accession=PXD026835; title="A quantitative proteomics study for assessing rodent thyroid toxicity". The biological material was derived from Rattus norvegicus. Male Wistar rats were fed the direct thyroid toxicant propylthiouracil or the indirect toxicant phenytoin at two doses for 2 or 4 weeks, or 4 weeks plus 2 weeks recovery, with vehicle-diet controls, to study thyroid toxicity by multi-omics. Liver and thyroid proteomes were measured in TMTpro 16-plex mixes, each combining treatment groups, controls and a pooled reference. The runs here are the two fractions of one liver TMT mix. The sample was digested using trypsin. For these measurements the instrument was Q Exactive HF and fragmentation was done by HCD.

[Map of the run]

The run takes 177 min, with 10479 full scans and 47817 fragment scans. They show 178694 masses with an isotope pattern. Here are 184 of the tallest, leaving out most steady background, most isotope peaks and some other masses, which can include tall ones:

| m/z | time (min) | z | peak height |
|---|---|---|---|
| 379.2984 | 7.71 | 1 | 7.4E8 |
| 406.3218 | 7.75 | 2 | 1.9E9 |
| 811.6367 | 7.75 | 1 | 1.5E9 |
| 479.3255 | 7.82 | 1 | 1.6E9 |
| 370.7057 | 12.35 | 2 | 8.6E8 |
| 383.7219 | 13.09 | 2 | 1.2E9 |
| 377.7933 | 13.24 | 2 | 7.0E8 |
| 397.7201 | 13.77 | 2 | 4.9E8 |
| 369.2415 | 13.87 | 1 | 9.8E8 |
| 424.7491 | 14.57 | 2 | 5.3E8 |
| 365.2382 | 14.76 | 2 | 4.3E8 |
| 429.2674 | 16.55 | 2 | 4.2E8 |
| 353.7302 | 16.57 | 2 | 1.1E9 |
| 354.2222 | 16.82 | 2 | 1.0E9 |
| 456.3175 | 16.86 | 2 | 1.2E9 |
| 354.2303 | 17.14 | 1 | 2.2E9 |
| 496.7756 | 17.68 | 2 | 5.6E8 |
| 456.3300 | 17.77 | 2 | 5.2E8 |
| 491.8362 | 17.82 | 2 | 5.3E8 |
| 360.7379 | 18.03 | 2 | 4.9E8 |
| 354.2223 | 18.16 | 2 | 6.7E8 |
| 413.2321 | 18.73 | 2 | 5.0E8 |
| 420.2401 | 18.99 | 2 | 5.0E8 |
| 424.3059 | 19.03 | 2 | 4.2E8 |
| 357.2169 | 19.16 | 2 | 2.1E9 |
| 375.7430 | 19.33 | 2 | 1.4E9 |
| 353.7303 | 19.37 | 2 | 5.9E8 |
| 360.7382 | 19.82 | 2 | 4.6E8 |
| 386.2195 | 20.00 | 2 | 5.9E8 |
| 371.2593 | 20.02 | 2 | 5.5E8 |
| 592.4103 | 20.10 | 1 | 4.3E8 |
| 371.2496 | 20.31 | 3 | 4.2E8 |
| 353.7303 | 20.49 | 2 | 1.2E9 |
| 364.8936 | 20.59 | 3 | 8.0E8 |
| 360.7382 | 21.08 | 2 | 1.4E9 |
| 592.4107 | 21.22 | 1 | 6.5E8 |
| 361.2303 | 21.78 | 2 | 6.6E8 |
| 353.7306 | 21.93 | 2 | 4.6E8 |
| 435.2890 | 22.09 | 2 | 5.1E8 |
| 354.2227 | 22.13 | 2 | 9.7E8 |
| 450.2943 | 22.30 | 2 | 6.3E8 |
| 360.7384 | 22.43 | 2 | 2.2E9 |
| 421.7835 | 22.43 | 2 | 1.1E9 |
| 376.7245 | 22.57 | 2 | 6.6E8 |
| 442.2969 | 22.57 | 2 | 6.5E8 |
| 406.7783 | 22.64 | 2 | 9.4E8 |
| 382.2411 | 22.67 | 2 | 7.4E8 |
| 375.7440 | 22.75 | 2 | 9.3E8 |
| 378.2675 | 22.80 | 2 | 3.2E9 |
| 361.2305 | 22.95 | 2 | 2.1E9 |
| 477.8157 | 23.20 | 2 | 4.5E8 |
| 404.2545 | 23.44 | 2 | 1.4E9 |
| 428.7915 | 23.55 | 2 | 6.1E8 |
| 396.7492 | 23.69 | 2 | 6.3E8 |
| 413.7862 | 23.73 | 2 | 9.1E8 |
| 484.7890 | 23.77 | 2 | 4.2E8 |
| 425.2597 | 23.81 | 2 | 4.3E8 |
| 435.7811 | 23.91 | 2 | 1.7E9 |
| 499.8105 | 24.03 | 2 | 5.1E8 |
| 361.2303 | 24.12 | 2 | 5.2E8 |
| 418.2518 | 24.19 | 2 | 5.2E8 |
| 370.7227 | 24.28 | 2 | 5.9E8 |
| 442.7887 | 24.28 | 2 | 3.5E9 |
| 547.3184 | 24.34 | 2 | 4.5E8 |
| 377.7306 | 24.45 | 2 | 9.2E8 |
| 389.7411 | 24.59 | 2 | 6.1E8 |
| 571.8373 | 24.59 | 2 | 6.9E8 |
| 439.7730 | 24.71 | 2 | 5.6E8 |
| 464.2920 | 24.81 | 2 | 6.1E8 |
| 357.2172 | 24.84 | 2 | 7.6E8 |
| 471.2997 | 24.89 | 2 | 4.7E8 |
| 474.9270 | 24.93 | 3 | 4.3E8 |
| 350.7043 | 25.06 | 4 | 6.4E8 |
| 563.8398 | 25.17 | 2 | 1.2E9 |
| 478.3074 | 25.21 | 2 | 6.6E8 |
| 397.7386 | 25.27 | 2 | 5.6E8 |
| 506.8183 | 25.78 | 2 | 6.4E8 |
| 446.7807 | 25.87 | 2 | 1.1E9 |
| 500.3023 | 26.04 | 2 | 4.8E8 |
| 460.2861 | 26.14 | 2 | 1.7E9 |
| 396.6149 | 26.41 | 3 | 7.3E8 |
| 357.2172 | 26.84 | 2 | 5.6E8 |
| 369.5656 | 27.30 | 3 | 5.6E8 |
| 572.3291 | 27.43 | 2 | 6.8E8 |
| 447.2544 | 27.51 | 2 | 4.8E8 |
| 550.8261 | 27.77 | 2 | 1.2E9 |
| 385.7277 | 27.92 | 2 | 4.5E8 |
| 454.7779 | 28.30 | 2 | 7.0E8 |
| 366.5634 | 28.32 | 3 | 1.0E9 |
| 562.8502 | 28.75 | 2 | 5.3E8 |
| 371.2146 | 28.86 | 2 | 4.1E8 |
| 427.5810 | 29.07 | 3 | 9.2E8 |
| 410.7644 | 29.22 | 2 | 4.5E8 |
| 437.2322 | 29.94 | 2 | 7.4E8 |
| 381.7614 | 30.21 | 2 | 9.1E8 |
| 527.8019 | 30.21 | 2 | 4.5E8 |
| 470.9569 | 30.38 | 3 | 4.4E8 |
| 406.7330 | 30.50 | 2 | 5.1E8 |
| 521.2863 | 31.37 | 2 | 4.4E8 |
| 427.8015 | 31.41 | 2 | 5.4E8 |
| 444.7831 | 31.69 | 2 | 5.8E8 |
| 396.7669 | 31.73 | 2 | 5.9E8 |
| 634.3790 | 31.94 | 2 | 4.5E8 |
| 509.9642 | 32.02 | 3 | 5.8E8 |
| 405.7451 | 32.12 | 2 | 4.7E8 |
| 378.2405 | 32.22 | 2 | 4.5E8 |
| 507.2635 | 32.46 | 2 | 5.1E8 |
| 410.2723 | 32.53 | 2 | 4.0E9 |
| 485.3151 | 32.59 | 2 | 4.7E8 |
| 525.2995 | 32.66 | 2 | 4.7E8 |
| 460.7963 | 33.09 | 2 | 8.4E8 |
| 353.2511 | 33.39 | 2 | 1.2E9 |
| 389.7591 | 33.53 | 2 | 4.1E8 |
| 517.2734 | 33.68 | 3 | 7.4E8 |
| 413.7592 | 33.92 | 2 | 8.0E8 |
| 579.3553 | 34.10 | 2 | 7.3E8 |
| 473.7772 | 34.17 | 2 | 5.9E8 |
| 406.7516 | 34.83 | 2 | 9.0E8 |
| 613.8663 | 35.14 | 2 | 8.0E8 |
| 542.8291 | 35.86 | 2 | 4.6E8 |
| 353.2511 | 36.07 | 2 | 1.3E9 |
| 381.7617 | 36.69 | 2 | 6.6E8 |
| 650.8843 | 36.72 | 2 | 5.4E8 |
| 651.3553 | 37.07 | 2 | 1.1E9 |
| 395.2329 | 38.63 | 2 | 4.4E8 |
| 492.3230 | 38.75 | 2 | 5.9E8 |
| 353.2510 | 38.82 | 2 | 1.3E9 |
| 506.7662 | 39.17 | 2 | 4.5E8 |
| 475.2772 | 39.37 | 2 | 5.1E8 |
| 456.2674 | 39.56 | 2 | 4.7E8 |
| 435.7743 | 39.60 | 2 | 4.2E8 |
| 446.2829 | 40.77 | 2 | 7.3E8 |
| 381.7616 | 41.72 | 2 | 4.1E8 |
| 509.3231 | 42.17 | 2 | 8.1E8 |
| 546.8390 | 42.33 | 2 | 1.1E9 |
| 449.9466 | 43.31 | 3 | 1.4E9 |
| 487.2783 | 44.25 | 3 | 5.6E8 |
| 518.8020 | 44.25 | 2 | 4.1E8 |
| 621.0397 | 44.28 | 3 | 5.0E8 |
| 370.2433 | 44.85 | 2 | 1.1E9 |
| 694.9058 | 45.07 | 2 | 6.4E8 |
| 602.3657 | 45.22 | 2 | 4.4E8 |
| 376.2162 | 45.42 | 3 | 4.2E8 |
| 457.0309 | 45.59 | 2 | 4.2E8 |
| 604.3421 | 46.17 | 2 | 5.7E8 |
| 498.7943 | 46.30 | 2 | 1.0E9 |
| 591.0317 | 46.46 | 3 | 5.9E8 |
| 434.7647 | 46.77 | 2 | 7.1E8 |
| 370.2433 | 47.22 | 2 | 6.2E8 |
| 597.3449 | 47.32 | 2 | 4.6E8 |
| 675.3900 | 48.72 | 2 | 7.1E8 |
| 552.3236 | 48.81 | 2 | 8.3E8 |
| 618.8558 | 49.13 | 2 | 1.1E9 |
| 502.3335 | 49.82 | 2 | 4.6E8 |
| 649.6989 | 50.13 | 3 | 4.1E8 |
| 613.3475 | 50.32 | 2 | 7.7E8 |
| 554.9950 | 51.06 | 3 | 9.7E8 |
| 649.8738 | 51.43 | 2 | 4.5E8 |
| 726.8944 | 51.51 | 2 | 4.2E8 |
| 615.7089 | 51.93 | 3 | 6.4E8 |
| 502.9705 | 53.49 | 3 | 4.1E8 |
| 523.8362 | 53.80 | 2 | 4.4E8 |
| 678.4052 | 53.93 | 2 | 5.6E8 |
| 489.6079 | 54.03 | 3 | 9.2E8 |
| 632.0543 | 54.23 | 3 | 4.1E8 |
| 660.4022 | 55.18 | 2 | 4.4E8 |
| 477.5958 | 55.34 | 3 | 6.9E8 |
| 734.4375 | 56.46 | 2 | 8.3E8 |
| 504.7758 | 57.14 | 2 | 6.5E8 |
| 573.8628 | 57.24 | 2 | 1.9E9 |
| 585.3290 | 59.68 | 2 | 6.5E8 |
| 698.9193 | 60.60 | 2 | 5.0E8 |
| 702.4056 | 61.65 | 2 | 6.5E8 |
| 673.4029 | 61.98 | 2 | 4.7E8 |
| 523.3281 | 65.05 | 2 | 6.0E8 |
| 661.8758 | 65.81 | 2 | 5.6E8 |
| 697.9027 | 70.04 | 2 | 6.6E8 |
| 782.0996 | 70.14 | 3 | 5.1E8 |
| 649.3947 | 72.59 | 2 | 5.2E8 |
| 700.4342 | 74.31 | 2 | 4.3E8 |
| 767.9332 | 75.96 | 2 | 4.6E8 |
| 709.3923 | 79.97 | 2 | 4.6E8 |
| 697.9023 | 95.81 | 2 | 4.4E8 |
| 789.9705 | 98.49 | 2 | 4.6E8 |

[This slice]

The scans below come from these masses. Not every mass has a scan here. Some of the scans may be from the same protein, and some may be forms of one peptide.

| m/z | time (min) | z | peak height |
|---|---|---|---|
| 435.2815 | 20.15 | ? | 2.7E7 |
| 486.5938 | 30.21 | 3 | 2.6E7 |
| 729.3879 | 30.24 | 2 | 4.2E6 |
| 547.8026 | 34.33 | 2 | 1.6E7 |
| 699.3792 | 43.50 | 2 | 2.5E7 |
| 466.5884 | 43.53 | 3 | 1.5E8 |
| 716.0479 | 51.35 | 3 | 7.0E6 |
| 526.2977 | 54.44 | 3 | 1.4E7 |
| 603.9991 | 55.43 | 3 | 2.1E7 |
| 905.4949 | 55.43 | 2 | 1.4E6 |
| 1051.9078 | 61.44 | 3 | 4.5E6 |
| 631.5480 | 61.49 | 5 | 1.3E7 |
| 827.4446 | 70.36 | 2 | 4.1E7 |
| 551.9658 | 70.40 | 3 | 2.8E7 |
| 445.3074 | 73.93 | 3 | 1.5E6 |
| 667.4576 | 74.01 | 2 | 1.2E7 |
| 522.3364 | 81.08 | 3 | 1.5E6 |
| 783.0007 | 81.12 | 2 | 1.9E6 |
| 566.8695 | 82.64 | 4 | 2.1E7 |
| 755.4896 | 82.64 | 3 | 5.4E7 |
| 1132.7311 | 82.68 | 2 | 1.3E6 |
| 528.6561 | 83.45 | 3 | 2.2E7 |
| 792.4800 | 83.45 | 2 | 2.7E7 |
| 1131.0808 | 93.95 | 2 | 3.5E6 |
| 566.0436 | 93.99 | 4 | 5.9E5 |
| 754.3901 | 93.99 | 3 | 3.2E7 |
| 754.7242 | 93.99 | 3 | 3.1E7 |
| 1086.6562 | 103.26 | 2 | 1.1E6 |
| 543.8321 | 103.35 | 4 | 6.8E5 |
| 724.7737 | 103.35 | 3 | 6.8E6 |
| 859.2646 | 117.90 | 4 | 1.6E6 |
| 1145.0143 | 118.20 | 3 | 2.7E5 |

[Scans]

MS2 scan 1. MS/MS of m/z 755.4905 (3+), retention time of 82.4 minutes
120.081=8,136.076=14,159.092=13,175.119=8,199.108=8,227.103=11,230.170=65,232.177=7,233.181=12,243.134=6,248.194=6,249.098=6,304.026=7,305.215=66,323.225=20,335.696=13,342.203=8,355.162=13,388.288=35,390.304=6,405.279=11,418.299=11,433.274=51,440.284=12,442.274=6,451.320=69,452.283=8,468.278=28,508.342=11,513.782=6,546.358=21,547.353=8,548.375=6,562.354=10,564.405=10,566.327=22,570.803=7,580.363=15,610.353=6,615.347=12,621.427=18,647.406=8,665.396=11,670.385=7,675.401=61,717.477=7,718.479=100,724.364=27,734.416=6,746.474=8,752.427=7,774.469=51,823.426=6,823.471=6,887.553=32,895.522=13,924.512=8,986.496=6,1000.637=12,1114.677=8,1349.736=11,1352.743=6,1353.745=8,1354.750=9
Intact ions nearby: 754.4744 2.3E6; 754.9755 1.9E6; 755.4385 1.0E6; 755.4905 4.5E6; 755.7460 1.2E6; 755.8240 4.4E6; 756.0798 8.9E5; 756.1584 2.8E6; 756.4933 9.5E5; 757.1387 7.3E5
Fragment annotation:
mz,ion
451.32,y(1)
564.41,y(2)
621.43,y(3)
718.48,y(4)
433.27,b(1)
546.36,b(2)
675.40,b(3)
774.47,b(4)
887.55,b(5)
1000.64,b(6)
1114.68,b(7)
405.28,a(1)
647.41,a(3)
746.47,a(4)
243.13,internal-LE
342.20,internal-LEV
547.35,internal-NK(tmtpro)
305.22,intact tag
Proposed peptide: (tmtpro)-QLEVILNK(tmtpro)PGLK(tmtpro)
Probability correct: 0.99
From: Aldo-keto reductase family 1 member D1 (Akr1d1, P31210)

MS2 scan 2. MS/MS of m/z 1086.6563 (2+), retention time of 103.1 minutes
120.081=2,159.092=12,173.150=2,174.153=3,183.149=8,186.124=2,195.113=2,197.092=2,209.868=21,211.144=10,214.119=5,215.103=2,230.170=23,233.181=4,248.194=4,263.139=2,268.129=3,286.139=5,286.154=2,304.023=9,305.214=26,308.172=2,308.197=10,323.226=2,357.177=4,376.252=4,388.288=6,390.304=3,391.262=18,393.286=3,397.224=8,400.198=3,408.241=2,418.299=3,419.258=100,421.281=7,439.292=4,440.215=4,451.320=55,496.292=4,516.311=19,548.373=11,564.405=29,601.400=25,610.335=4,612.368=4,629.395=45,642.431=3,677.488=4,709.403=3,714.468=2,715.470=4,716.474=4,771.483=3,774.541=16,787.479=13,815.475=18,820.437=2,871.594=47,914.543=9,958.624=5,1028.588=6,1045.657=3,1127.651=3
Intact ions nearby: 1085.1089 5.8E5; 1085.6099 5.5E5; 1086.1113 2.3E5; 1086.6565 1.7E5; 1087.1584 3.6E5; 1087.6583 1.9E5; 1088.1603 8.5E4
Fragment annotation:
mz,ion
451.32,y(1)
564.41,y(2)
677.49,y(3)
774.54,y(4)
871.59,y(5)
958.62,y(6)
1045.66,y(7)
419.26,b(1)
516.31,b(2)
629.40,b(3)
815.48,b(4)
914.54,b(5)
1028.59,b(6)
1127.65,b(7)
612.37,b(3)-NH3
391.26,a(1)
601.40,a(3)
787.48,a(4)
183.15,internal-PL-CO
186.12,internal-VN-CO
195.11,internal-PP
211.14,internal-PL
214.12,internal-VN
286.15,internal-WV
308.20,internal-PPL
397.22,internal-PLW
400.20,internal-WVN
421.28,internal-PPLL
496.29,internal-PLWV
610.34,internal-PLWVN
709.40,internal-PLWVNV
159.09,imm(W)
305.21,intact tag
Proposed peptide: (tmtpro)-NPLWVNVSSPPLLK(tmtpro)
Probability correct: 0.99
From: Aldo-keto reductase family 1 member D1 (Akr1d1, P31210)

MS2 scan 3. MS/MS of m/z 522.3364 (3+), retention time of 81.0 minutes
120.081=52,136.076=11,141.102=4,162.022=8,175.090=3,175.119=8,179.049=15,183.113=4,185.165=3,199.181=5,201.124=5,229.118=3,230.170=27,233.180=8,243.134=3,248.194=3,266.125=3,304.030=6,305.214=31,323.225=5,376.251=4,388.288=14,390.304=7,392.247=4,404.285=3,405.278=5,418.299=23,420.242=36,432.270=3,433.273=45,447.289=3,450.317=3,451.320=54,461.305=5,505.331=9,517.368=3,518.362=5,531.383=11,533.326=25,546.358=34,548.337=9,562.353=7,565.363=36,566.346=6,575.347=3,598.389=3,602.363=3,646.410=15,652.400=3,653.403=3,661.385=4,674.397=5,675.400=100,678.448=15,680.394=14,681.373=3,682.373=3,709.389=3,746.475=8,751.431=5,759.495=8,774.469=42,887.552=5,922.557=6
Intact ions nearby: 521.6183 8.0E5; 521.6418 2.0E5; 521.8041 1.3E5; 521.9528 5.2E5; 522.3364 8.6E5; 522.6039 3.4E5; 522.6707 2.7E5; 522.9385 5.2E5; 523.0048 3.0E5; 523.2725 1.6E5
Compared with scan 1, the neutral mass is about 699.46 Da lighter. The peaks in common include that scan's b(1), b(2), b(3), b(4), b(5) and y(1).
Fragment annotation:
mz,ion
451.32,y(1)
565.36,y(2)
678.45,y(3)
433.27,b(1)
546.36,b(2)
675.40,b(3)
774.47,b(4)
887.55,b(5)
548.34,y(2)-NH3
405.28,a(1)
518.36,a(2)
746.48,a(4)
201.12,internal-EV-CO
229.12,internal-EV
243.13,internal-LE
305.21,intact tag
Proposed peptide: (tmtpro)-QLEVILNK(tmtpro)
Probability correct: 0.99
From: Aldo-keto reductase family 1 member D1 (Akr1d1, P31210)

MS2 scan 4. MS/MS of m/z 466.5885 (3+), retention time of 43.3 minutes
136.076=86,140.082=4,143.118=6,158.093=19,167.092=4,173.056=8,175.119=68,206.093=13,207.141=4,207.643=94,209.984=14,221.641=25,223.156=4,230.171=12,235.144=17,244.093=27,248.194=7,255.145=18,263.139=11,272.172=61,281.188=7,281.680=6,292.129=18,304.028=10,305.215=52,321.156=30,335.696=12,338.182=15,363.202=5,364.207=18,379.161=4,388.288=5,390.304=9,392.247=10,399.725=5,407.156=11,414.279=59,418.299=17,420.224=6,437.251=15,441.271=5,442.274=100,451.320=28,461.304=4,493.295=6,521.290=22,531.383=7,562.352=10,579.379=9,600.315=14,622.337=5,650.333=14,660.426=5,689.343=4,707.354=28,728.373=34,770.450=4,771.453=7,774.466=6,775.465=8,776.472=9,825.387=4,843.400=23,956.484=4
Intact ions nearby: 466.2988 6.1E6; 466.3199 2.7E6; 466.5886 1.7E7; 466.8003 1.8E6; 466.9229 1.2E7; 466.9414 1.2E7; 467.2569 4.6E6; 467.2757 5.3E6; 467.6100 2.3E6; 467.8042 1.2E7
Fragment annotation:
mz,ion
175.12,y(1)
338.18,y(2)
437.25,y(3)
600.32,y(4)
728.37,y(6)
843.40,y(7)
956.48,y(8)
442.27,b(1)
221.64,b(1)^2+
335.70,b(3)^2+
364.21,b(4)^2+
399.73,b(5)^2+
158.09,y(1)-NH3
321.16,y(2)-NH3
420.22,y(3)-NH3
825.39,y(7)-H2O
414.28,a(1)
173.06,internal-DG
235.14,internal-YV-CO
244.09,internal-DGA
263.14,internal-YV
292.13,internal-GAY
407.16,internal-DGAY
136.08,imm(Y)
305.22,intact tag
Proposed peptide: (tmtpro)-HIDGAYVYR
Probability correct: 0.99
From: Aldo-keto reductase family 1 member D1 (Akr1d1, P31210)

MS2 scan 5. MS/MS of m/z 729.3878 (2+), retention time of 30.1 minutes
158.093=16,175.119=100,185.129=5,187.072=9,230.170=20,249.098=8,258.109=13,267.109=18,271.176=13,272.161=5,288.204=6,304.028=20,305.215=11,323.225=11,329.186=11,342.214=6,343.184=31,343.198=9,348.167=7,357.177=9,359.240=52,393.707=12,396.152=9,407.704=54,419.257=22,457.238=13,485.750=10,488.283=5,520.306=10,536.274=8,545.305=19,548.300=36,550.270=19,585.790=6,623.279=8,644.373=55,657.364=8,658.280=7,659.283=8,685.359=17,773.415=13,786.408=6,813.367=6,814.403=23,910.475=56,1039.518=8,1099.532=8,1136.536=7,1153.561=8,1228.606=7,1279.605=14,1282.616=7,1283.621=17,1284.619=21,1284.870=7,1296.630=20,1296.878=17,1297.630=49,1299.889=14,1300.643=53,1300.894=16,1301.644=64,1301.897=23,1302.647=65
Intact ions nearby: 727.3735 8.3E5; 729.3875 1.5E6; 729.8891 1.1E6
Fragment annotation:
mz,ion
175.12,y(1)
288.20,y(2)
359.24,y(3)
488.28,y(4)
545.31,y(5)
644.37,y(6)
773.42,y(7)
910.48,y(8)
1039.52,y(9)
419.26,b(1)
548.30,b(2)
685.36,b(3)
814.40,b(4)
457.24,b(5)^2+
485.75,b(6)^2+
1099.53,b(7)
550.27,b(7)^2+
585.79,b(8)^2+
158.09,y(1)-NH3
271.18,y(2)-NH3
342.21,y(3)-NH3
520.31,a(2)
657.36,a(3)
786.41,a(4)
185.13,internal-AI
187.07,internal-GE
249.10,internal-EH-H2O
258.11,internal-GEA
267.11,internal-EH
357.18,internal-VGEA
396.15,internal-EHE
305.22,intact tag
Proposed peptide: (tmtpro)-NEHEVGEAIR
Probability correct: 0.99
From: Aldo-keto reductase family 1 member D1 (Akr1d1, P31210)

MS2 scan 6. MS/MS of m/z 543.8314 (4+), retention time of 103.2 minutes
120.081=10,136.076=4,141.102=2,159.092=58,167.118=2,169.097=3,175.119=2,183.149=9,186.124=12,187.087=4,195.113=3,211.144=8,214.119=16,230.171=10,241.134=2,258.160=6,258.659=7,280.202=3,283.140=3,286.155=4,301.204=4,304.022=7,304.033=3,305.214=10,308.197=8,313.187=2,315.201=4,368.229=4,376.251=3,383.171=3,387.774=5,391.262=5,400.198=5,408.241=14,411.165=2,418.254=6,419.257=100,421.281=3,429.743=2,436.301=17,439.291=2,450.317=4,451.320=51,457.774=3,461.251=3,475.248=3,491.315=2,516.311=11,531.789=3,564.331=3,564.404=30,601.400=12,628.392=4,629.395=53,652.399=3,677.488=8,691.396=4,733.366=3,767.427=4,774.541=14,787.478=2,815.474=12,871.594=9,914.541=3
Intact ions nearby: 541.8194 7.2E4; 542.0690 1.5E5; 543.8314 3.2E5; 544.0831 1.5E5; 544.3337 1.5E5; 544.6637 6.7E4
Same neutral mass as scan 2, in a different charge state and at about the same time. The peaks in common include scan 2's b(3), b(4), b(5), y(1), y(2), y(3), y(4) and y(5).
Fragment annotation:
mz,ion
451.32,y(1)
564.40,y(2)
677.49,y(3)
774.54,y(4)
387.77,y(4)^2+
871.59,y(5)
436.30,y(5)^2+
419.26,b(1)
516.31,b(2)
629.40,b(3)
815.47,b(4)
914.54,b(5)
391.26,a(1)
601.40,a(3)
787.48,a(4)
167.12,internal-PP-CO
183.15,internal-PL-CO
186.12,internal-VN-CO
195.11,internal-PP
211.14,internal-PL
214.12,internal-VN
258.16,internal-WV-CO
286.16,internal-WV
308.20,internal-PPL
313.19,internal-VNV
400.20,internal-WVN
421.28,internal-PPLL
159.09,imm(W)
305.21,intact tag
Proposed peptide: (tmtpro)-NPLWVNVSSPPLLK(tmtpro)
Probability correct: 0.99
From: Aldo-keto reductase family 1 member D1 (Akr1d1, P31210)

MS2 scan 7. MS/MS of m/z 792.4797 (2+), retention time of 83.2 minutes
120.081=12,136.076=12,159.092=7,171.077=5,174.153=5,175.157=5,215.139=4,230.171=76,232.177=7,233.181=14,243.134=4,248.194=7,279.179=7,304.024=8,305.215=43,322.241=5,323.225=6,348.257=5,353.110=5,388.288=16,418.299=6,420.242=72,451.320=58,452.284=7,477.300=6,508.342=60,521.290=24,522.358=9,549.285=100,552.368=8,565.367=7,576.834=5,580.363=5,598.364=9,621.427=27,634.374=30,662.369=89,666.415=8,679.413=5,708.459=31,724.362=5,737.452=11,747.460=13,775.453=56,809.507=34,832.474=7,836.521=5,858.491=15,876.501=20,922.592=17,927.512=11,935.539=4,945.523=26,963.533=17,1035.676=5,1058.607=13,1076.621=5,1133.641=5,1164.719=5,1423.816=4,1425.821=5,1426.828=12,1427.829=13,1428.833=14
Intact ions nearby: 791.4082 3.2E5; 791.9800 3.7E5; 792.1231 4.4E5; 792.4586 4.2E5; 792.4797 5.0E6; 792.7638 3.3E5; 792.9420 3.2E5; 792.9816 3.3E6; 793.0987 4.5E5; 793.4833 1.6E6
Fragment annotation:
mz,ion
451.32,y(1)
508.34,y(2)
621.43,y(3)
708.46,y(4)
809.51,y(5)
922.59,y(6)
1035.68,y(7)
1164.72,y(8)
420.24,b(1)
549.29,b(2)
662.37,b(3)
775.45,b(4)
876.50,b(5)
963.53,b(6)
1076.62,b(7)
1133.64,b(8)
858.49,b(5)-H2O
945.52,b(6)-H2O
1058.61,b(7)-H2O
521.29,a(2)
634.37,a(3)
747.46,a(4)
935.54,a(6)
215.14,internal-LT
243.13,internal-EL
305.22,intact tag
Proposed peptide: (tmtpro)-DELLTSLGK(tmtpro)
Probability correct: 0.99
From: Aldo-keto reductase family 1 member D1 (Akr1d1, P31210)

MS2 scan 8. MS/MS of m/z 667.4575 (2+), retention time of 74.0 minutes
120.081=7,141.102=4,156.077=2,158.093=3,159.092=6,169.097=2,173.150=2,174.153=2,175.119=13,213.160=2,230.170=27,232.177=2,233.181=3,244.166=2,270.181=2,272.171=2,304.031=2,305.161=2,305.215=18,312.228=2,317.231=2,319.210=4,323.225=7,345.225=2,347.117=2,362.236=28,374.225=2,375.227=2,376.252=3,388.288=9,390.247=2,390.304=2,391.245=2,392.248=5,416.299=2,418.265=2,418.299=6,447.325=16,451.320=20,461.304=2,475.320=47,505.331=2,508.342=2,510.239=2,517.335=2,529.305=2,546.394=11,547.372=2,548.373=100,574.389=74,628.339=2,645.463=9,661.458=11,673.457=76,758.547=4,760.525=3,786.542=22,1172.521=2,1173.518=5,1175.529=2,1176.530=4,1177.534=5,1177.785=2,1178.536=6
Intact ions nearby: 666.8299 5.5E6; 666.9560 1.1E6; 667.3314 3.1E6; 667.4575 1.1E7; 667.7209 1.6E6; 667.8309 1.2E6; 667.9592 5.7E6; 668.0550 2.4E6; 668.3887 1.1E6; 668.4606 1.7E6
Fragment annotation:
mz,ion
451.32,y(1)
548.37,y(2)
661.46,y(3)
760.53,y(4)
362.24,b(1)
475.32,b(2)
574.39,b(3)
673.46,b(4)
786.54,b(5)
447.33,a(2)
546.39,a(3)
645.46,a(4)
758.55,a(5)
213.16,internal-LV
312.23,internal-LVV
305.22,intact tag
Proposed peptide: (tmtpro)-GLVVIPK(tmtpro)
Probability correct: 0.99
From: Aldo-keto reductase family 1 member D1 (Akr1d1, P31210)

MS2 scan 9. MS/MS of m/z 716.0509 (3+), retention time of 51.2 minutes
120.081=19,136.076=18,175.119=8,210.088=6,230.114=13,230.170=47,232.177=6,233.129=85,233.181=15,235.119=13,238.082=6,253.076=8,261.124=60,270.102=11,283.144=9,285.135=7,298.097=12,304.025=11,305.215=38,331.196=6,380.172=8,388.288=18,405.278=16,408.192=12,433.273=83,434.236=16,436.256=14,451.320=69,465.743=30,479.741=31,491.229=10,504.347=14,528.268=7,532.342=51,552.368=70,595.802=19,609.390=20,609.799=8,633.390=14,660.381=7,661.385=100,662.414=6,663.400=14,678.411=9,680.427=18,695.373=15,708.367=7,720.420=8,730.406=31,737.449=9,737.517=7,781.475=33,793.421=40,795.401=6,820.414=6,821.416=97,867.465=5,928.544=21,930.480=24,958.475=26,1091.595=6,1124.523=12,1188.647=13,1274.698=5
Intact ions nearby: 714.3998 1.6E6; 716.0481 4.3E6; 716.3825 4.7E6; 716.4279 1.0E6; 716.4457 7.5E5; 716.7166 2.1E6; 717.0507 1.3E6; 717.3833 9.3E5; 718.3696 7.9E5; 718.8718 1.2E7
Fragment annotation:
mz,ion
451.32,y(1)
552.37,y(2)
680.43,y(3)
781.48,y(4)
928.54,y(5)
433.27,b(1)
532.34,b(2)
661.39,b(3)
821.42,b(4)
958.48,b(5)
479.74,b(5)^2+
528.27,b(6)^2+
609.80,b(7)^2+
662.41,y(3)-H2O
663.40,y(3)-NH3
405.28,a(1)
504.35,a(2)
633.39,a(3)
793.42,a(4)
930.48,a(5)
230.11,internal-TQ
233.13,internal-PY-CO
235.12,internal-HP
261.12,internal-PY
270.10,internal-C(cam)H-CO
298.10,internal-C(cam)H
408.19,internal-PYF
120.08,imm(F)
136.08,imm(Y)
305.22,intact tag
Proposed peptide: (tmtpro)-QVEC(cam)HPYFTQTK(tmtpro)
Probability correct: 0.90
From: Aldo-keto reductase family 1 member D1 (Akr1d1, P31210)

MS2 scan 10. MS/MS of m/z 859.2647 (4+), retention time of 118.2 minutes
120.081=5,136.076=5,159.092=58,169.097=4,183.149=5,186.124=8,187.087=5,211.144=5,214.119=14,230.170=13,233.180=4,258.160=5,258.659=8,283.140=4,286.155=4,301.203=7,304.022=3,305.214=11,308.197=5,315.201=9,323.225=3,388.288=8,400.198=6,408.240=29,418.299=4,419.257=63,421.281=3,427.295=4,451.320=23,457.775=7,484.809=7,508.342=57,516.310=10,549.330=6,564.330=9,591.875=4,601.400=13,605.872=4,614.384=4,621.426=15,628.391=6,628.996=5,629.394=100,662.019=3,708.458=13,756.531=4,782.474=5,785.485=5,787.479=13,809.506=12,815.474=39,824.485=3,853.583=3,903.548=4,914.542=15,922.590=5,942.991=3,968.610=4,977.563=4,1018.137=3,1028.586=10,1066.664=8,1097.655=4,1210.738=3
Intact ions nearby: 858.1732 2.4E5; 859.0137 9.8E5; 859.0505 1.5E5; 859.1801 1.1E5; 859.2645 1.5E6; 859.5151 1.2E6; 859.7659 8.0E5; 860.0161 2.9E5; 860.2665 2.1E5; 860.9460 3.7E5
Fragment annotation:
mz,ion
451.32,y(1)
508.34,y(2)
621.43,y(3)
708.46,y(4)
809.51,y(5)
922.59,y(6)
1018.14,y(13)^2+
1066.66,y(14)^2+
419.26,b(1)
516.31,b(2)
629.39,b(3)
815.47,b(4)
914.54,b(5)
1028.59,b(6)
601.40,a(3)
787.48,a(4)
183.15,internal-PL-CO
186.12,internal-VN-CO
211.14,internal-PL
214.12,internal-VN
258.16,internal-WV-CO
286.16,internal-WV
308.20,internal-PPL
400.20,internal-WVN
421.28,internal-PPLL
756.53,internal-PLLK(tmtpro)
853.58,internal-PPLLK(tmtpro)
968.61,internal-PPLLK(tmtpro)D
159.09,imm(W)
305.21,intact tag
Proposed peptide: (tmtpro)-NPLWVNVSSPPLLK(tmtpro)DELLTSLGK(tmtpro) at M+1
Probability correct: 0.99
From: Aldo-keto reductase family 1 member D1 (Akr1d1, P31210)

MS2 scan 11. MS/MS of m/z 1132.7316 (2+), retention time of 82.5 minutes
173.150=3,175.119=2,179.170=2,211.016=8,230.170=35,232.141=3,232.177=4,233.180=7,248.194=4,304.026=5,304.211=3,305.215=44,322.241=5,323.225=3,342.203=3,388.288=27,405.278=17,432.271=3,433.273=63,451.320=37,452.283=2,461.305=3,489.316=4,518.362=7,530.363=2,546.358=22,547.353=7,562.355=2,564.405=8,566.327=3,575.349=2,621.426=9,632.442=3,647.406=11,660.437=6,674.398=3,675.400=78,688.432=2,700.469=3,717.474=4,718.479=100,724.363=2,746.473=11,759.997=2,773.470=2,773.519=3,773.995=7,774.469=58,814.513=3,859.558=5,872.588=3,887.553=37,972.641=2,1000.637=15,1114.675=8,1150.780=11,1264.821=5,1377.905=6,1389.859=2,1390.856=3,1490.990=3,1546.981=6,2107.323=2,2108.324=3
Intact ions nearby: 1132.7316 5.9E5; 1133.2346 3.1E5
The same neutral mass as scan 1, at another charge and at about the same time. The peaks in common include that scan's b(4), b(5), b(6), b(7), y(1), y(2), y(3) and y(4).
Fragment annotation:
mz,ion
451.32,y(1)
564.41,y(2)
621.43,y(3)
718.48,y(4)
1150.78,y(5)
1264.82,y(6)
1377.91,y(7)
1490.99,y(8)
433.27,b(1)
546.36,b(2)
675.40,b(3)
774.47,b(4)
887.55,b(5)
1000.64,b(6)
1114.68,b(7)
1546.98,b(8)
774.00,b(8)^2+
700.47,y(4)-H2O
405.28,a(1)
518.36,a(2)
647.41,a(3)
746.47,a(4)
859.56,a(5)
972.64,a(6)
342.20,internal-LEV
530.36,internal-K(tmtpro)P
547.35,internal-NK(tmtpro)
660.44,internal-LNK(tmtpro)
773.52,internal-ILNK(tmtpro)
305.22,intact tag
Proposed peptide: (tmtpro)-QLEVILNK(tmtpro)PGLK(tmtpro)
Probability correct: 0.99
From: Aldo-keto reductase family 1 member D1 (Akr1d1, P31210)

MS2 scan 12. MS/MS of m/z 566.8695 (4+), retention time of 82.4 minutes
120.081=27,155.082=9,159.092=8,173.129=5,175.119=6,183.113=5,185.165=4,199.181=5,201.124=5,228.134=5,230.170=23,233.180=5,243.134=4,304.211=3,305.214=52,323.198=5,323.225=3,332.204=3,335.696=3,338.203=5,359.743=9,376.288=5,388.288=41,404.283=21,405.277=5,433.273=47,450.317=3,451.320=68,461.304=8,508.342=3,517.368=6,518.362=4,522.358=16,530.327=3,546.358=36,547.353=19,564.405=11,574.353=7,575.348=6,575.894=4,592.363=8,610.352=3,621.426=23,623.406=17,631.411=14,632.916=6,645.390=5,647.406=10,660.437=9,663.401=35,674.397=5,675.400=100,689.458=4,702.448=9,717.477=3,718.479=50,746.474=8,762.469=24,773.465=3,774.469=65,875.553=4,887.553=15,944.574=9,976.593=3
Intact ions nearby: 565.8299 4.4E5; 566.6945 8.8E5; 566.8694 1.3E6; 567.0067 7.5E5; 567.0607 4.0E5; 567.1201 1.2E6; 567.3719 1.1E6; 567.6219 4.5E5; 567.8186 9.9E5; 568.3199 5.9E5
The same neutral mass as scan 11, at another charge and at about the same time. Recurring here: that scan's b(2), b(3), b(4), b(5), y(1), y(2), y(3) and y(4).
Fragment annotation:
mz,ion
451.32,y(1)
564.41,y(2)
621.43,y(3)
718.48,y(4)
359.74,y(4)^2+
575.89,y(5)^2+
632.92,y(6)^2+
689.46,y(7)^2+
433.27,b(1)
546.36,b(2)
675.40,b(3)
774.47,b(4)
887.55,b(5)
405.28,a(1)
518.36,a(2)
647.41,a(3)
746.47,a(4)
155.08,internal-PG
228.13,internal-LN
243.13,internal-LE
547.35,internal-NK(tmtpro)
660.44,internal-LNK(tmtpro)
305.21,intact tag
Proposed peptide: (tmtpro)-QLEVILNK(tmtpro)PGLK(tmtpro)
Probability correct: 0.99
From: Aldo-keto reductase family 1 member D1 (Akr1d1, P31210)

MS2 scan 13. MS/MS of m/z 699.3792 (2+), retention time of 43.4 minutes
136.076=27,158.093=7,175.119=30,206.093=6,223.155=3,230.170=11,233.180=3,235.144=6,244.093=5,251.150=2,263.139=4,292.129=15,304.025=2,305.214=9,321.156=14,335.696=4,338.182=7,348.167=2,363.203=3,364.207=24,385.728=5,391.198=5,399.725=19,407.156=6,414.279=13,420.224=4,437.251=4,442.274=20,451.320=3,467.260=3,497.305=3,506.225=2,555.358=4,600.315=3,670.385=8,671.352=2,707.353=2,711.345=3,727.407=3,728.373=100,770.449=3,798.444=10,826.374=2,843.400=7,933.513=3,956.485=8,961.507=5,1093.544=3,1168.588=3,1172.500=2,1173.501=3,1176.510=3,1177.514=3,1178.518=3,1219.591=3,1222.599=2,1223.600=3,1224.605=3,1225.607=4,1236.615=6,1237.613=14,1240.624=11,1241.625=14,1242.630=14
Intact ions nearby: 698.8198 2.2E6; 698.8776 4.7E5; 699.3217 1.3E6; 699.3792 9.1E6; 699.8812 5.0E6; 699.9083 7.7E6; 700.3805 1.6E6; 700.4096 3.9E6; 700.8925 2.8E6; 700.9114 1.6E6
The same neutral mass as scan 4, at another charge and at about the same time. Recurring here: that scan's b(5)^2+, y(1), y(2), y(3), y(4), y(6), y(7) and y(8).
Fragment annotation:
mz,ion
175.12,y(1)
338.18,y(2)
437.25,y(3)
600.32,y(4)
671.35,y(5)
728.37,y(6)
843.40,y(7)
956.49,y(8)
442.27,b(1)
555.36,b(2)
670.39,b(3)
727.41,b(4)
364.21,b(4)^2+
798.44,b(5)
399.73,b(5)^2+
961.51,b(6)
158.09,y(1)-NH3
321.16,y(2)-NH3
420.22,y(3)-NH3
711.35,y(6)-NH3
826.37,y(7)-NH3
414.28,a(1)
770.45,a(5)
933.51,a(6)
235.14,internal-YV-CO
244.09,internal-DGA
263.14,internal-YV
292.13,internal-GAY
391.20,internal-GAYV
407.16,internal-DGAY
136.08,imm(Y)
305.21,intact tag
Proposed peptide: (tmtpro)-HIDGAYVYR
Probability correct: 0.99
From: Aldo-keto reductase family 1 member D1 (Akr1d1, P31210)

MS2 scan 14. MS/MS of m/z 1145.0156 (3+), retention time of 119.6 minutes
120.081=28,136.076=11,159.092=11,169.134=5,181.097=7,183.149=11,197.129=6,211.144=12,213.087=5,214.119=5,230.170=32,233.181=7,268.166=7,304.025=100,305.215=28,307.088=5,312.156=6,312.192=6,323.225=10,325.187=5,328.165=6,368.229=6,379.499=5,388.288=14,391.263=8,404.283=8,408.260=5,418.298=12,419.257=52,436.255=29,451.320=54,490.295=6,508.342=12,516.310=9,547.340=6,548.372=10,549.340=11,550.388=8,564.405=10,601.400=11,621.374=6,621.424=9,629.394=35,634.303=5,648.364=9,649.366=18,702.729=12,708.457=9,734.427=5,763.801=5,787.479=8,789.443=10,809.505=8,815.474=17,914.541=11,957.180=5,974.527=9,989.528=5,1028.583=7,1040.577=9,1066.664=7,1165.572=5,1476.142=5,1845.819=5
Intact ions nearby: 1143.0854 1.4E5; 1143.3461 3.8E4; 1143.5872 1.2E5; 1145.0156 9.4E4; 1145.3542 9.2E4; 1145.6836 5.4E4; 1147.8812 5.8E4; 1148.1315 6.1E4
Relative to scan 2, this peptide measures about 1260.73 Da heavier. The peaks in common include that scan's b(1), b(2), b(3), b(4), b(5), b(6) and y(1).
Fragment annotation:
mz,ion
451.32,y(1)
508.34,y(2)
621.42,y(3)
708.46,y(4)
809.51,y(5)
1066.66,y(14)^2+
419.26,b(1)
516.31,b(2)
629.39,b(3)
815.47,b(4)
914.54,b(5)
1028.58,b(6)
391.26,a(1)
601.40,a(3)
787.48,a(4)
159.09,imm(W)
305.22,intact tag
Proposed peptide: (tmtpro)-NPLWVNVSSPPLLK(tmtpro)DELLTSLGK(tmtpro)
Probability correct: 0.99
From: Aldo-keto reductase family 1 member D1 (Akr1d1, P31210)

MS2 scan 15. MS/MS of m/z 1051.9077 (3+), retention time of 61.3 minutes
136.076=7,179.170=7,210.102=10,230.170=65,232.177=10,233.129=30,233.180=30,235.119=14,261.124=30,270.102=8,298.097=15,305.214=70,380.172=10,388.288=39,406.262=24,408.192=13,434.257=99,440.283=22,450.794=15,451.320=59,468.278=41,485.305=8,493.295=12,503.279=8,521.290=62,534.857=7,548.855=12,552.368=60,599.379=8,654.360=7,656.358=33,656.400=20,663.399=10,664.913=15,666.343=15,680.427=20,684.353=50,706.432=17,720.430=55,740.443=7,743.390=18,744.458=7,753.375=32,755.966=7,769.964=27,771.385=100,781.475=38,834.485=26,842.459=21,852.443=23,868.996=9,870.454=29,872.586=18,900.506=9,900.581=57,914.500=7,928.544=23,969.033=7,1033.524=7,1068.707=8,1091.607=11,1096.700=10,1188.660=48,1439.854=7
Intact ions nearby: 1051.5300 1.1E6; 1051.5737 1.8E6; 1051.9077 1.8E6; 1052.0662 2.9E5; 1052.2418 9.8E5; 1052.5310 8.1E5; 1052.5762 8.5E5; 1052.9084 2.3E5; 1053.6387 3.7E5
Fragment annotation:
mz,ion
451.32,y(1)
552.37,y(2)
680.43,y(3)
781.48,y(4)
928.54,y(5)
1091.61,y(6)
1188.66,y(7)
468.28,b(1)
900.58,b(2)
450.79,b(2)^2+
1096.70,b(4)
548.86,b(4)^2+
599.38,b(5)^2+
656.40,b(6)^2+
1439.85,b(7)
720.43,b(7)^2+
769.96,b(8)^2+
834.49,b(9)^2+
914.50,b(10)^2+
663.40,y(3)-NH3
654.36,y(8)-H2O^2+
440.28,a(1)
872.59,a(2)
1068.71,a(4)
408.19,internal-PYF
136.08,imm(Y)
305.21,intact tag
Proposed peptide: (tmtpro)-YK(tmtpro)PVTNQVEC(cam)HPYFTQTK(tmtpro) at M+1
Probability correct: 0.99
From: Aldo-keto reductase family 1 member D1 (Akr1d1, P31210)

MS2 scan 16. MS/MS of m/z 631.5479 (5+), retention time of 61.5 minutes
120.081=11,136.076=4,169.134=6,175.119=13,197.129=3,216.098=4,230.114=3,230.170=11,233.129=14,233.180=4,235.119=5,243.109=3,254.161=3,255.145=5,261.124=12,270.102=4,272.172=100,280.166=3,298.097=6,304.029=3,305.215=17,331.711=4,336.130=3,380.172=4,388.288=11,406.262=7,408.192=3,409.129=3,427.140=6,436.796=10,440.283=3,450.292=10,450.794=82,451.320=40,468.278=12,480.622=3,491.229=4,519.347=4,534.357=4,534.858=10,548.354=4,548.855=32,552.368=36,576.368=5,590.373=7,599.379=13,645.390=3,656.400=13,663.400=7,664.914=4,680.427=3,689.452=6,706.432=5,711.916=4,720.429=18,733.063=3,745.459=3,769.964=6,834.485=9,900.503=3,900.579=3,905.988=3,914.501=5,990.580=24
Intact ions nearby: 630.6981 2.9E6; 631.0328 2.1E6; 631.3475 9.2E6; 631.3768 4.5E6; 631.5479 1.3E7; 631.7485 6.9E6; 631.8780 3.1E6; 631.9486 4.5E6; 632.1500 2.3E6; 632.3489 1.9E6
Fragment annotation:
mz,ion
451.32,y(1)
552.37,y(2)
680.43,y(3)
468.28,b(1)
900.58,b(2)
450.79,b(2)^2+
548.86,b(4)^2+
599.38,b(5)^2+
656.40,b(6)^2+
720.43,b(7)^2+
769.96,b(8)^2+
834.49,b(9)^2+
914.50,b(10)^2+
534.36,y(2)-H2O
663.40,y(3)-NH3
331.71,y(3)-H2O^2+
590.37,b(5)-H2O^2+
711.92,b(7)-NH3^2+
905.99,b(10)-NH3^2+
440.28,a(1)
169.13,internal-PV-CO
197.13,internal-PV
216.10,internal-TN
230.11,internal-TQ
233.13,internal-PY-CO
235.12,internal-HP
243.11,internal-NQ
261.12,internal-PY
270.10,internal-C(cam)H-CO
298.10,internal-C(cam)H
408.19,internal-PYF
409.13,internal-EC(cam)H-H2O
427.14,internal-EC(cam)H
120.08,imm(F)
136.08,imm(Y)
305.22,intact tag
Proposed peptide: (tmtpro)-YK(tmtpro)PVTNQVEC(cam)HPYFTQTK(tmtpro) at M+1
Probability correct: 0.99
From: Aldo-keto reductase family 1 member D1 (Akr1d1, P31210)

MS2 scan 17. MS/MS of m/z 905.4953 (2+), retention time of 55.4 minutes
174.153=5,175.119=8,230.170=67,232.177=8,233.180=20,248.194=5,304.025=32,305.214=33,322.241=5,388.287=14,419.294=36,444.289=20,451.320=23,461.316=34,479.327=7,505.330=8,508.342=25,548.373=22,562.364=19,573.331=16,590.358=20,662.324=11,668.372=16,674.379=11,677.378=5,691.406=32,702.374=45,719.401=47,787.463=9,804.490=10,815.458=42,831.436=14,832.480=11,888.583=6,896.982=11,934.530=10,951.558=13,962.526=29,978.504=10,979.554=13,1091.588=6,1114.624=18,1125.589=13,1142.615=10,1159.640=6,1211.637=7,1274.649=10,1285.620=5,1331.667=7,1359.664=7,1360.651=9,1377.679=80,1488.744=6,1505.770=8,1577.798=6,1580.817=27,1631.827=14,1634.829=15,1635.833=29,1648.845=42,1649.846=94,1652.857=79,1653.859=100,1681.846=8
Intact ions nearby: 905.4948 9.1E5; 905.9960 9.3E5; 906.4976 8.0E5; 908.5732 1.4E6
Fragment annotation:
mz,ion
451.32,y(1)
508.34,y(2)
668.37,y(3)
831.44,y(4)
978.50,y(5)
1091.59,y(6)
461.32,b(1)
590.36,b(2)
719.40,b(3)
832.48,b(4)
979.55,b(5)
1142.62,b(6)
1359.66,b(8)
1331.67,y(8)-H2O
573.33,b(2)-NH3
702.37,b(3)-NH3
815.46,b(4)-NH3
962.53,b(5)-NH3
1125.59,b(6)-NH3
1285.62,b(7)-NH3
562.36,a(2)
691.41,a(3)
804.49,a(4)
951.56,a(5)
1114.62,a(6)
896.98,precursor-NH3^2+
305.21,intact tag
Proposed peptide: (tmtpro)-REEIFYC(cam)GK(tmtpro)
Probability correct: 0.99
From: Aldo-keto reductase family 1 member D1 (Akr1d1, P31210)

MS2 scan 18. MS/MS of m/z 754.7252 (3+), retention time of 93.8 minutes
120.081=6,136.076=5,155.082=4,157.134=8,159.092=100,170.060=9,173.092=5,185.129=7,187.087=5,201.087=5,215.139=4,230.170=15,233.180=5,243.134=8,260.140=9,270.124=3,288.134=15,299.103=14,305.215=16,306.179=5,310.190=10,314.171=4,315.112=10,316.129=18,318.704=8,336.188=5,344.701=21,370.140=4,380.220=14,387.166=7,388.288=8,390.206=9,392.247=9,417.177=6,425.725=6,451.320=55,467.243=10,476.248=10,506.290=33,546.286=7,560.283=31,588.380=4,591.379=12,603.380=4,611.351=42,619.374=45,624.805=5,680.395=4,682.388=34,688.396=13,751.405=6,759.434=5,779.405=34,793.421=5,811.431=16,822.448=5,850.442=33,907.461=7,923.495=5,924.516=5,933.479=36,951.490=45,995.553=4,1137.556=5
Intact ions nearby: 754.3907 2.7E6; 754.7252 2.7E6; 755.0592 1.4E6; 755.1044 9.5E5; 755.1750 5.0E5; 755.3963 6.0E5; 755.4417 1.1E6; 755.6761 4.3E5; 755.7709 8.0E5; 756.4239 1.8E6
Fragment annotation:
mz,ion
451.32,y(1)
611.35,y(2)
306.18,y(2)^2+
682.39,y(3)
811.43,y(4)
924.52,y(5)
995.55,y(6)
392.25,b(1)
506.29,b(2)
619.37,b(3)
779.41,b(4)
850.44,b(5)
951.49,b(6)
793.42,y(4)-H2O
933.48,b(6)-H2O
591.38,a(3)
751.41,a(4)
822.45,a(5)
923.50,a(6)
155.08,internal-AT-H2O
157.13,internal-AL-CO
173.09,internal-AT
185.13,internal-AL
201.09,internal-EA
215.14,internal-LE-CO
243.13,internal-LE
260.14,internal-TW-CO
270.12,internal-TW-H2O
288.13,internal-TW
314.17,internal-EAL
316.13,internal-WE
387.17,internal-WEA
417.18,internal-TWE
159.09,imm(W)
305.22,intact tag
Proposed peptide: (tmtpro)-SNLC(cam)ATWEALEAC(cam)K(tmtpro) at M+1
Probability correct: 0.99
From: Aldo-keto reductase family 1 member D1 (Akr1d1, P31210)

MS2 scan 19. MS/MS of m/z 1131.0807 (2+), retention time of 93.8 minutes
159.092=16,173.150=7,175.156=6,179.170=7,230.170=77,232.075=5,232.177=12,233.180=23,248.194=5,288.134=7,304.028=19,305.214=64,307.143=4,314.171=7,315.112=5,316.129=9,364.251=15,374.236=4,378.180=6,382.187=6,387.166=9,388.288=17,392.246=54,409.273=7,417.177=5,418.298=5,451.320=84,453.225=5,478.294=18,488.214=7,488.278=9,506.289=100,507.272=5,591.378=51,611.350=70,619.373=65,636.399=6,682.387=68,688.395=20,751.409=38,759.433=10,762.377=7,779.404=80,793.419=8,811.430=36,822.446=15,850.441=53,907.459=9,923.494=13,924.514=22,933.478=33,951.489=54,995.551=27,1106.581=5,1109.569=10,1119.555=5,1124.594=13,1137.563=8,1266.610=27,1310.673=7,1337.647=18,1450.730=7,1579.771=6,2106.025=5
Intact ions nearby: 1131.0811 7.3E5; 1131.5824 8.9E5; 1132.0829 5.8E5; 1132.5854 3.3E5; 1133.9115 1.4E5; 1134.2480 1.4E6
Fragment annotation:
mz,ion
451.32,y(1)
611.35,y(2)
682.39,y(3)
811.43,y(4)
924.51,y(5)
995.55,y(6)
1124.59,y(7)
1310.67,y(8)
392.25,b(1)
506.29,b(2)
619.37,b(3)
779.40,b(4)
850.44,b(5)
951.49,b(6)
1137.56,b(7)
1266.61,b(8)
1337.65,b(9)
1450.73,b(10)
1579.77,b(11)
793.42,y(4)-H2O
1106.58,y(7)-H2O
488.28,b(2)-H2O
762.38,b(4)-NH3
933.48,b(6)-H2O
1119.56,b(7)-H2O
364.25,a(1)
478.29,a(2)
591.38,a(3)
751.41,a(4)
822.45,a(5)
923.49,a(6)
1109.57,a(7)
232.08,internal-C(cam)A
288.13,internal-TW
314.17,internal-EAL
316.13,internal-WE
387.17,internal-WEA
417.18,internal-TWE
488.21,internal-ATWE
159.09,imm(W)
305.21,intact tag
Proposed peptide: (tmtpro)-SNLC(cam)ATWEALEAC(cam)K(tmtpro)
Probability correct: 0.99
From: Aldo-keto reductase family 1 member D1 (Akr1d1, P31210)

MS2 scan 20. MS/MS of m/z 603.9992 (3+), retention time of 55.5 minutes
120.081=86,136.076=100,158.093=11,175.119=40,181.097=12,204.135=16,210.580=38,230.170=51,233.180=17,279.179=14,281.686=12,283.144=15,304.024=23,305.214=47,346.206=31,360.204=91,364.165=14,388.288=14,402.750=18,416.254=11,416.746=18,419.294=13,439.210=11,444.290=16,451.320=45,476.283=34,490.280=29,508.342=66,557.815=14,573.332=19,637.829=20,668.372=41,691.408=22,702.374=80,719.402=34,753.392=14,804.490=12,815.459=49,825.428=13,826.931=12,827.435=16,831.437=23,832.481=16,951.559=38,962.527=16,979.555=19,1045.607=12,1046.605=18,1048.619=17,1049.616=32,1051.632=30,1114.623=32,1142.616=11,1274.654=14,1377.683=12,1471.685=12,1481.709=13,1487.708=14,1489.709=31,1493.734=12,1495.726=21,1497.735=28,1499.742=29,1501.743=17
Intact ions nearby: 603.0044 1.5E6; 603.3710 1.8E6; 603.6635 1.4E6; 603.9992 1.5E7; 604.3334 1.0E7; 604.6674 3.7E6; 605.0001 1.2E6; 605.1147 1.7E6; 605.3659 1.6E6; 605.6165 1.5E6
The same neutral mass as scan 17, at another charge and at about the same time. The peaks in common include scan 17's b(3), b(4), b(5), b(6), y(1), y(2), y(3) and y(4).
Fragment annotation:
mz,ion
451.32,y(1)
508.34,y(2)
668.37,y(3)
831.44,y(4)
719.40,b(3)
360.20,b(3)^2+
832.48,b(4)
416.75,b(4)^2+
979.56,b(5)
490.28,b(5)^2+
1142.62,b(6)
573.33,b(2)-NH3
702.37,b(3)-NH3
815.46,b(4)-NH3
962.53,b(5)-NH3
691.41,a(3)
804.49,a(4)
951.56,a(5)
1114.62,a(6)
120.08,imm(F)
136.08,imm(Y)
305.21,intact tag
Proposed peptide: (tmtpro)-REEIFYC(cam)GK(tmtpro)
Probability correct: 0.99
From: Aldo-keto reductase family 1 member D1 (Akr1d1, P31210)

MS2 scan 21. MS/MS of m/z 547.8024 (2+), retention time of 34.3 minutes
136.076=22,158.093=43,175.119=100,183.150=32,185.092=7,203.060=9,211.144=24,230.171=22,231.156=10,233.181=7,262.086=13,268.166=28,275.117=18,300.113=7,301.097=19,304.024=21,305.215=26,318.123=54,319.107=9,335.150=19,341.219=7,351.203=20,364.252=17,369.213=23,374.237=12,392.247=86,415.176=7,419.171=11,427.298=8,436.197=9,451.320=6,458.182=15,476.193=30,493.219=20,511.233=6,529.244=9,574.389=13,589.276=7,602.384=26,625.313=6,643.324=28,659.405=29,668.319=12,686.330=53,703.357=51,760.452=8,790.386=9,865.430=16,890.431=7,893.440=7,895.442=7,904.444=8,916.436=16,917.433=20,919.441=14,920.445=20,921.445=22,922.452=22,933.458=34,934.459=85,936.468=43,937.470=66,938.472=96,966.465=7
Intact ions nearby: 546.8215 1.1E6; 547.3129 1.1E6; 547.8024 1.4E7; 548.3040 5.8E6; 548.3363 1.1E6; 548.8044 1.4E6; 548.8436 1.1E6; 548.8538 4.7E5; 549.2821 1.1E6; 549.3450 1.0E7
Fragment annotation:
mz,ion
175.12,y(1)
335.15,y(2)
436.20,y(3)
493.22,y(4)
703.36,y(6)
392.25,b(1)
602.38,b(3)
659.41,b(4)
760.45,b(5)
158.09,y(1)-NH3
318.12,y(2)-NH3
419.17,y(3)-NH3
476.19,y(4)-NH3
589.28,y(5)-NH3
686.33,y(6)-NH3
364.25,a(1)
574.39,a(3)
268.17,internal-PLG
301.10,internal-GTC(cam)-H2O
319.11,internal-GTC(cam)
369.21,internal-PLGT
529.24,internal-PLGTC(cam)
305.22,intact tag
Proposed peptide: (tmtpro)-SPLGTC(cam)R
Probability correct: 0.98
From: Aldo-keto reductase family 1 member D1 (Akr1d1, P31210)

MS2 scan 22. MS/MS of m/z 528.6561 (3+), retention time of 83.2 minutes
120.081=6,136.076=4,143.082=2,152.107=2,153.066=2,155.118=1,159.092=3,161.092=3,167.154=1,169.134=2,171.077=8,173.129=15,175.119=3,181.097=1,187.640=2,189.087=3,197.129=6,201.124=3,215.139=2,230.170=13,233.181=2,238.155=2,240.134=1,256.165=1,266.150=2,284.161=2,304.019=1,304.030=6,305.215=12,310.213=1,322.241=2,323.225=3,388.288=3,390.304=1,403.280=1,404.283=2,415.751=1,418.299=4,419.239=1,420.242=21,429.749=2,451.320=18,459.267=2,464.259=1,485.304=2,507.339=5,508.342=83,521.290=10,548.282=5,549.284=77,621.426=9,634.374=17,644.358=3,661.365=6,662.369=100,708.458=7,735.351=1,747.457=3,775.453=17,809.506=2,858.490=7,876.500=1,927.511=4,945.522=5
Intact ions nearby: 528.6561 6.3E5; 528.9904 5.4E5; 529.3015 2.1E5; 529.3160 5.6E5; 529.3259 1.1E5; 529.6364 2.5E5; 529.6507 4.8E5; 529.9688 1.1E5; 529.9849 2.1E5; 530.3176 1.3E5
The same neutral mass as scan 7, at another charge and at about the same time. Recurring here: that scan's b(3), b(4), b(5), y(1), y(2), y(3), y(4) and y(5).
Fragment annotation:
mz,ion
451.32,y(1)
508.34,y(2)
621.43,y(3)
708.46,y(4)
809.51,y(5)
420.24,b(1)
549.28,b(2)
662.37,b(3)
775.45,b(4)
876.50,b(5)
644.36,b(3)-H2O
858.49,b(5)-H2O
945.52,b(6)-H2O
521.29,a(2)
634.37,a(3)
747.46,a(4)
161.09,internal-TS-CO
171.08,internal-TS-H2O
173.13,internal-SL-CO
189.09,internal-TS
197.13,internal-LT-H2O
201.12,internal-SL
215.14,internal-LT
305.22,intact tag
Proposed peptide: (tmtpro)-DELLTSLGK(tmtpro)
Probability correct: 0.99
From: Aldo-keto reductase family 1 member D1 (Akr1d1, P31210)

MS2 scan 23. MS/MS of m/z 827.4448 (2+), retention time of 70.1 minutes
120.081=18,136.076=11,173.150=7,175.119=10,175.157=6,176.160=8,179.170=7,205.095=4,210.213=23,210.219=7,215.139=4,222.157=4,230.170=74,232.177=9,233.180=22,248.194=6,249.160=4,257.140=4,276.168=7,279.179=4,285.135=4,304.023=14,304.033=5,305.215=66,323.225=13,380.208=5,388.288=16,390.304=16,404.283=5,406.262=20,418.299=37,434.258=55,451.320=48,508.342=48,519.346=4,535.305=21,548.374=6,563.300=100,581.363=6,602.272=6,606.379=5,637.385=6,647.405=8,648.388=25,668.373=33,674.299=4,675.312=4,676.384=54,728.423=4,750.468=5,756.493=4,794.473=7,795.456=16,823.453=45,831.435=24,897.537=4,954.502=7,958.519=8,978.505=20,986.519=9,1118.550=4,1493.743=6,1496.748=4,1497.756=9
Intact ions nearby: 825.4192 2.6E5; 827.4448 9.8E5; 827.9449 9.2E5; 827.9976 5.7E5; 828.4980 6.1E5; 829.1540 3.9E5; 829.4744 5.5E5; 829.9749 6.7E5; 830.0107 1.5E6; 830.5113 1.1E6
Relative to scan 20, the neutral mass is about 156.10 Da lighter. Recurring here: that scan's y(1), y(2), y(3) and y(4). Shifted by that mass: scan 20's b(3) to 563.30 (b(2) here), b(4) to 676.38 (b(3) here), b(5) to 823.45 (b(4) here), b(6) to 986.52 (b(5) here).
Fragment annotation:
mz,ion
451.32,y(1)
508.34,y(2)
668.37,y(3)
831.44,y(4)
978.51,y(5)
434.26,b(1)
563.30,b(2)
676.38,b(3)
823.45,b(4)
986.52,b(5)
406.26,a(1)
535.31,a(2)
648.39,a(3)
795.46,a(4)
958.52,a(5)
120.08,imm(F)
136.08,imm(Y)
305.22,intact tag
Proposed peptide: (tmtpro)-EEIFYC(cam)GK(tmtpro)
Probability correct: 0.99
From: Aldo-keto reductase family 1 member D1 (Akr1d1, P31210)

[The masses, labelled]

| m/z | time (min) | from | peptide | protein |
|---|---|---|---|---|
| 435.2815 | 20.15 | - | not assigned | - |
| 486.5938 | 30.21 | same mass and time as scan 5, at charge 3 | (tmtpro)-NEHEVGEAIR | Akr1d1 |
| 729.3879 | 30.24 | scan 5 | (tmtpro)-NEHEVGEAIR | Akr1d1 |
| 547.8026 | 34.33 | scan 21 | (tmtpro)-SPLGTC(cam)R | Akr1d1 |
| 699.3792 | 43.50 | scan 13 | (tmtpro)-HIDGAYVYR | Akr1d1 |
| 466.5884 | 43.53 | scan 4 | (tmtpro)-HIDGAYVYR | Akr1d1 |
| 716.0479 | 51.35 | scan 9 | (tmtpro)-QVEC(cam)HPYFTQTK(tmtpro) | Akr1d1 |
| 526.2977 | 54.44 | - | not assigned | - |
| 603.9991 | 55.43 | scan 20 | (tmtpro)-REEIFYC(cam)GK(tmtpro) | Akr1d1 |
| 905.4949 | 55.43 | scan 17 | (tmtpro)-REEIFYC(cam)GK(tmtpro) | Akr1d1 |
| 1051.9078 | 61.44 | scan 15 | (tmtpro)-YK(tmtpro)PVTNQVEC(cam)HPYFTQTK(tmtpro) at M+1 | Akr1d1 |
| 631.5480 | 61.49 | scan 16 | (tmtpro)-YK(tmtpro)PVTNQVEC(cam)HPYFTQTK(tmtpro) at M+1 | Akr1d1 |
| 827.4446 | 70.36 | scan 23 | (tmtpro)-EEIFYC(cam)GK(tmtpro) | Akr1d1 |
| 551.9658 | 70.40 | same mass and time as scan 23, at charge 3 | (tmtpro)-EEIFYC(cam)GK(tmtpro) | Akr1d1 |
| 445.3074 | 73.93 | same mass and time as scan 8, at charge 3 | (tmtpro)-GLVVIPK(tmtpro) | Akr1d1 |
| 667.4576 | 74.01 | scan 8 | (tmtpro)-GLVVIPK(tmtpro) | Akr1d1 |
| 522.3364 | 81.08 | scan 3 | (tmtpro)-QLEVILNK(tmtpro) | Akr1d1 |
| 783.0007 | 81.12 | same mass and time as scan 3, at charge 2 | (tmtpro)-QLEVILNK(tmtpro) | Akr1d1 |
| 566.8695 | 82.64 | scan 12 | (tmtpro)-QLEVILNK(tmtpro)PGLK(tmtpro) | Akr1d1 |
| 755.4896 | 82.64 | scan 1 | (tmtpro)-QLEVILNK(tmtpro)PGLK(tmtpro) | Akr1d1 |
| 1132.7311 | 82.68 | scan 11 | (tmtpro)-QLEVILNK(tmtpro)PGLK(tmtpro) | Akr1d1 |
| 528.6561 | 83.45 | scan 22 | (tmtpro)-DELLTSLGK(tmtpro) | Akr1d1 |
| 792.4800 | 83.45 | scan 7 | (tmtpro)-DELLTSLGK(tmtpro) | Akr1d1 |
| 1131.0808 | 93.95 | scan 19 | (tmtpro)-SNLC(cam)ATWEALEAC(cam)K(tmtpro) | Akr1d1 |
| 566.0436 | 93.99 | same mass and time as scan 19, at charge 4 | (tmtpro)-SNLC(cam)ATWEALEAC(cam)K(tmtpro) | Akr1d1 |
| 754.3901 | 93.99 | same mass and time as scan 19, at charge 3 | (tmtpro)-SNLC(cam)ATWEALEAC(cam)K(tmtpro) | Akr1d1 |
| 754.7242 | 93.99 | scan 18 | (tmtpro)-SNLC(cam)ATWEALEAC(cam)K(tmtpro) at M+1 | Akr1d1 |
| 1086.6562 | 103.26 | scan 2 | (tmtpro)-NPLWVNVSSPPLLK(tmtpro) | Akr1d1 |
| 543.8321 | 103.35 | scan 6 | (tmtpro)-NPLWVNVSSPPLLK(tmtpro) | Akr1d1 |
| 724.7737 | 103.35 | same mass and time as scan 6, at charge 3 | (tmtpro)-NPLWVNVSSPPLLK(tmtpro) | Akr1d1 |
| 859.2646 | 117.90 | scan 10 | (tmtpro)-NPLWVNVSSPPLLK(tmtpro)DELLTSLGK(tmtpro) at M+1 | Akr1d1 |
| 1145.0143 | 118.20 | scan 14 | (tmtpro)-NPLWVNVSSPPLLK(tmtpro)DELLTSLGK(tmtpro) | Akr1d1 |

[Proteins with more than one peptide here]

- Scans 1, 2, 3, 4, 5, 6, 7, 8, 9, 10, 11, 12, 13, 14, 15, 16, 17, 18, 19, 20, 21, 22 and 23: 14 peptides of Aldo-keto reductase family 1 member D1 (Akr1d1, P31210). These scans cover residues 50-68, 78-86, 144-157, 174-203, 220-249 and 267-273 of its 326 residues.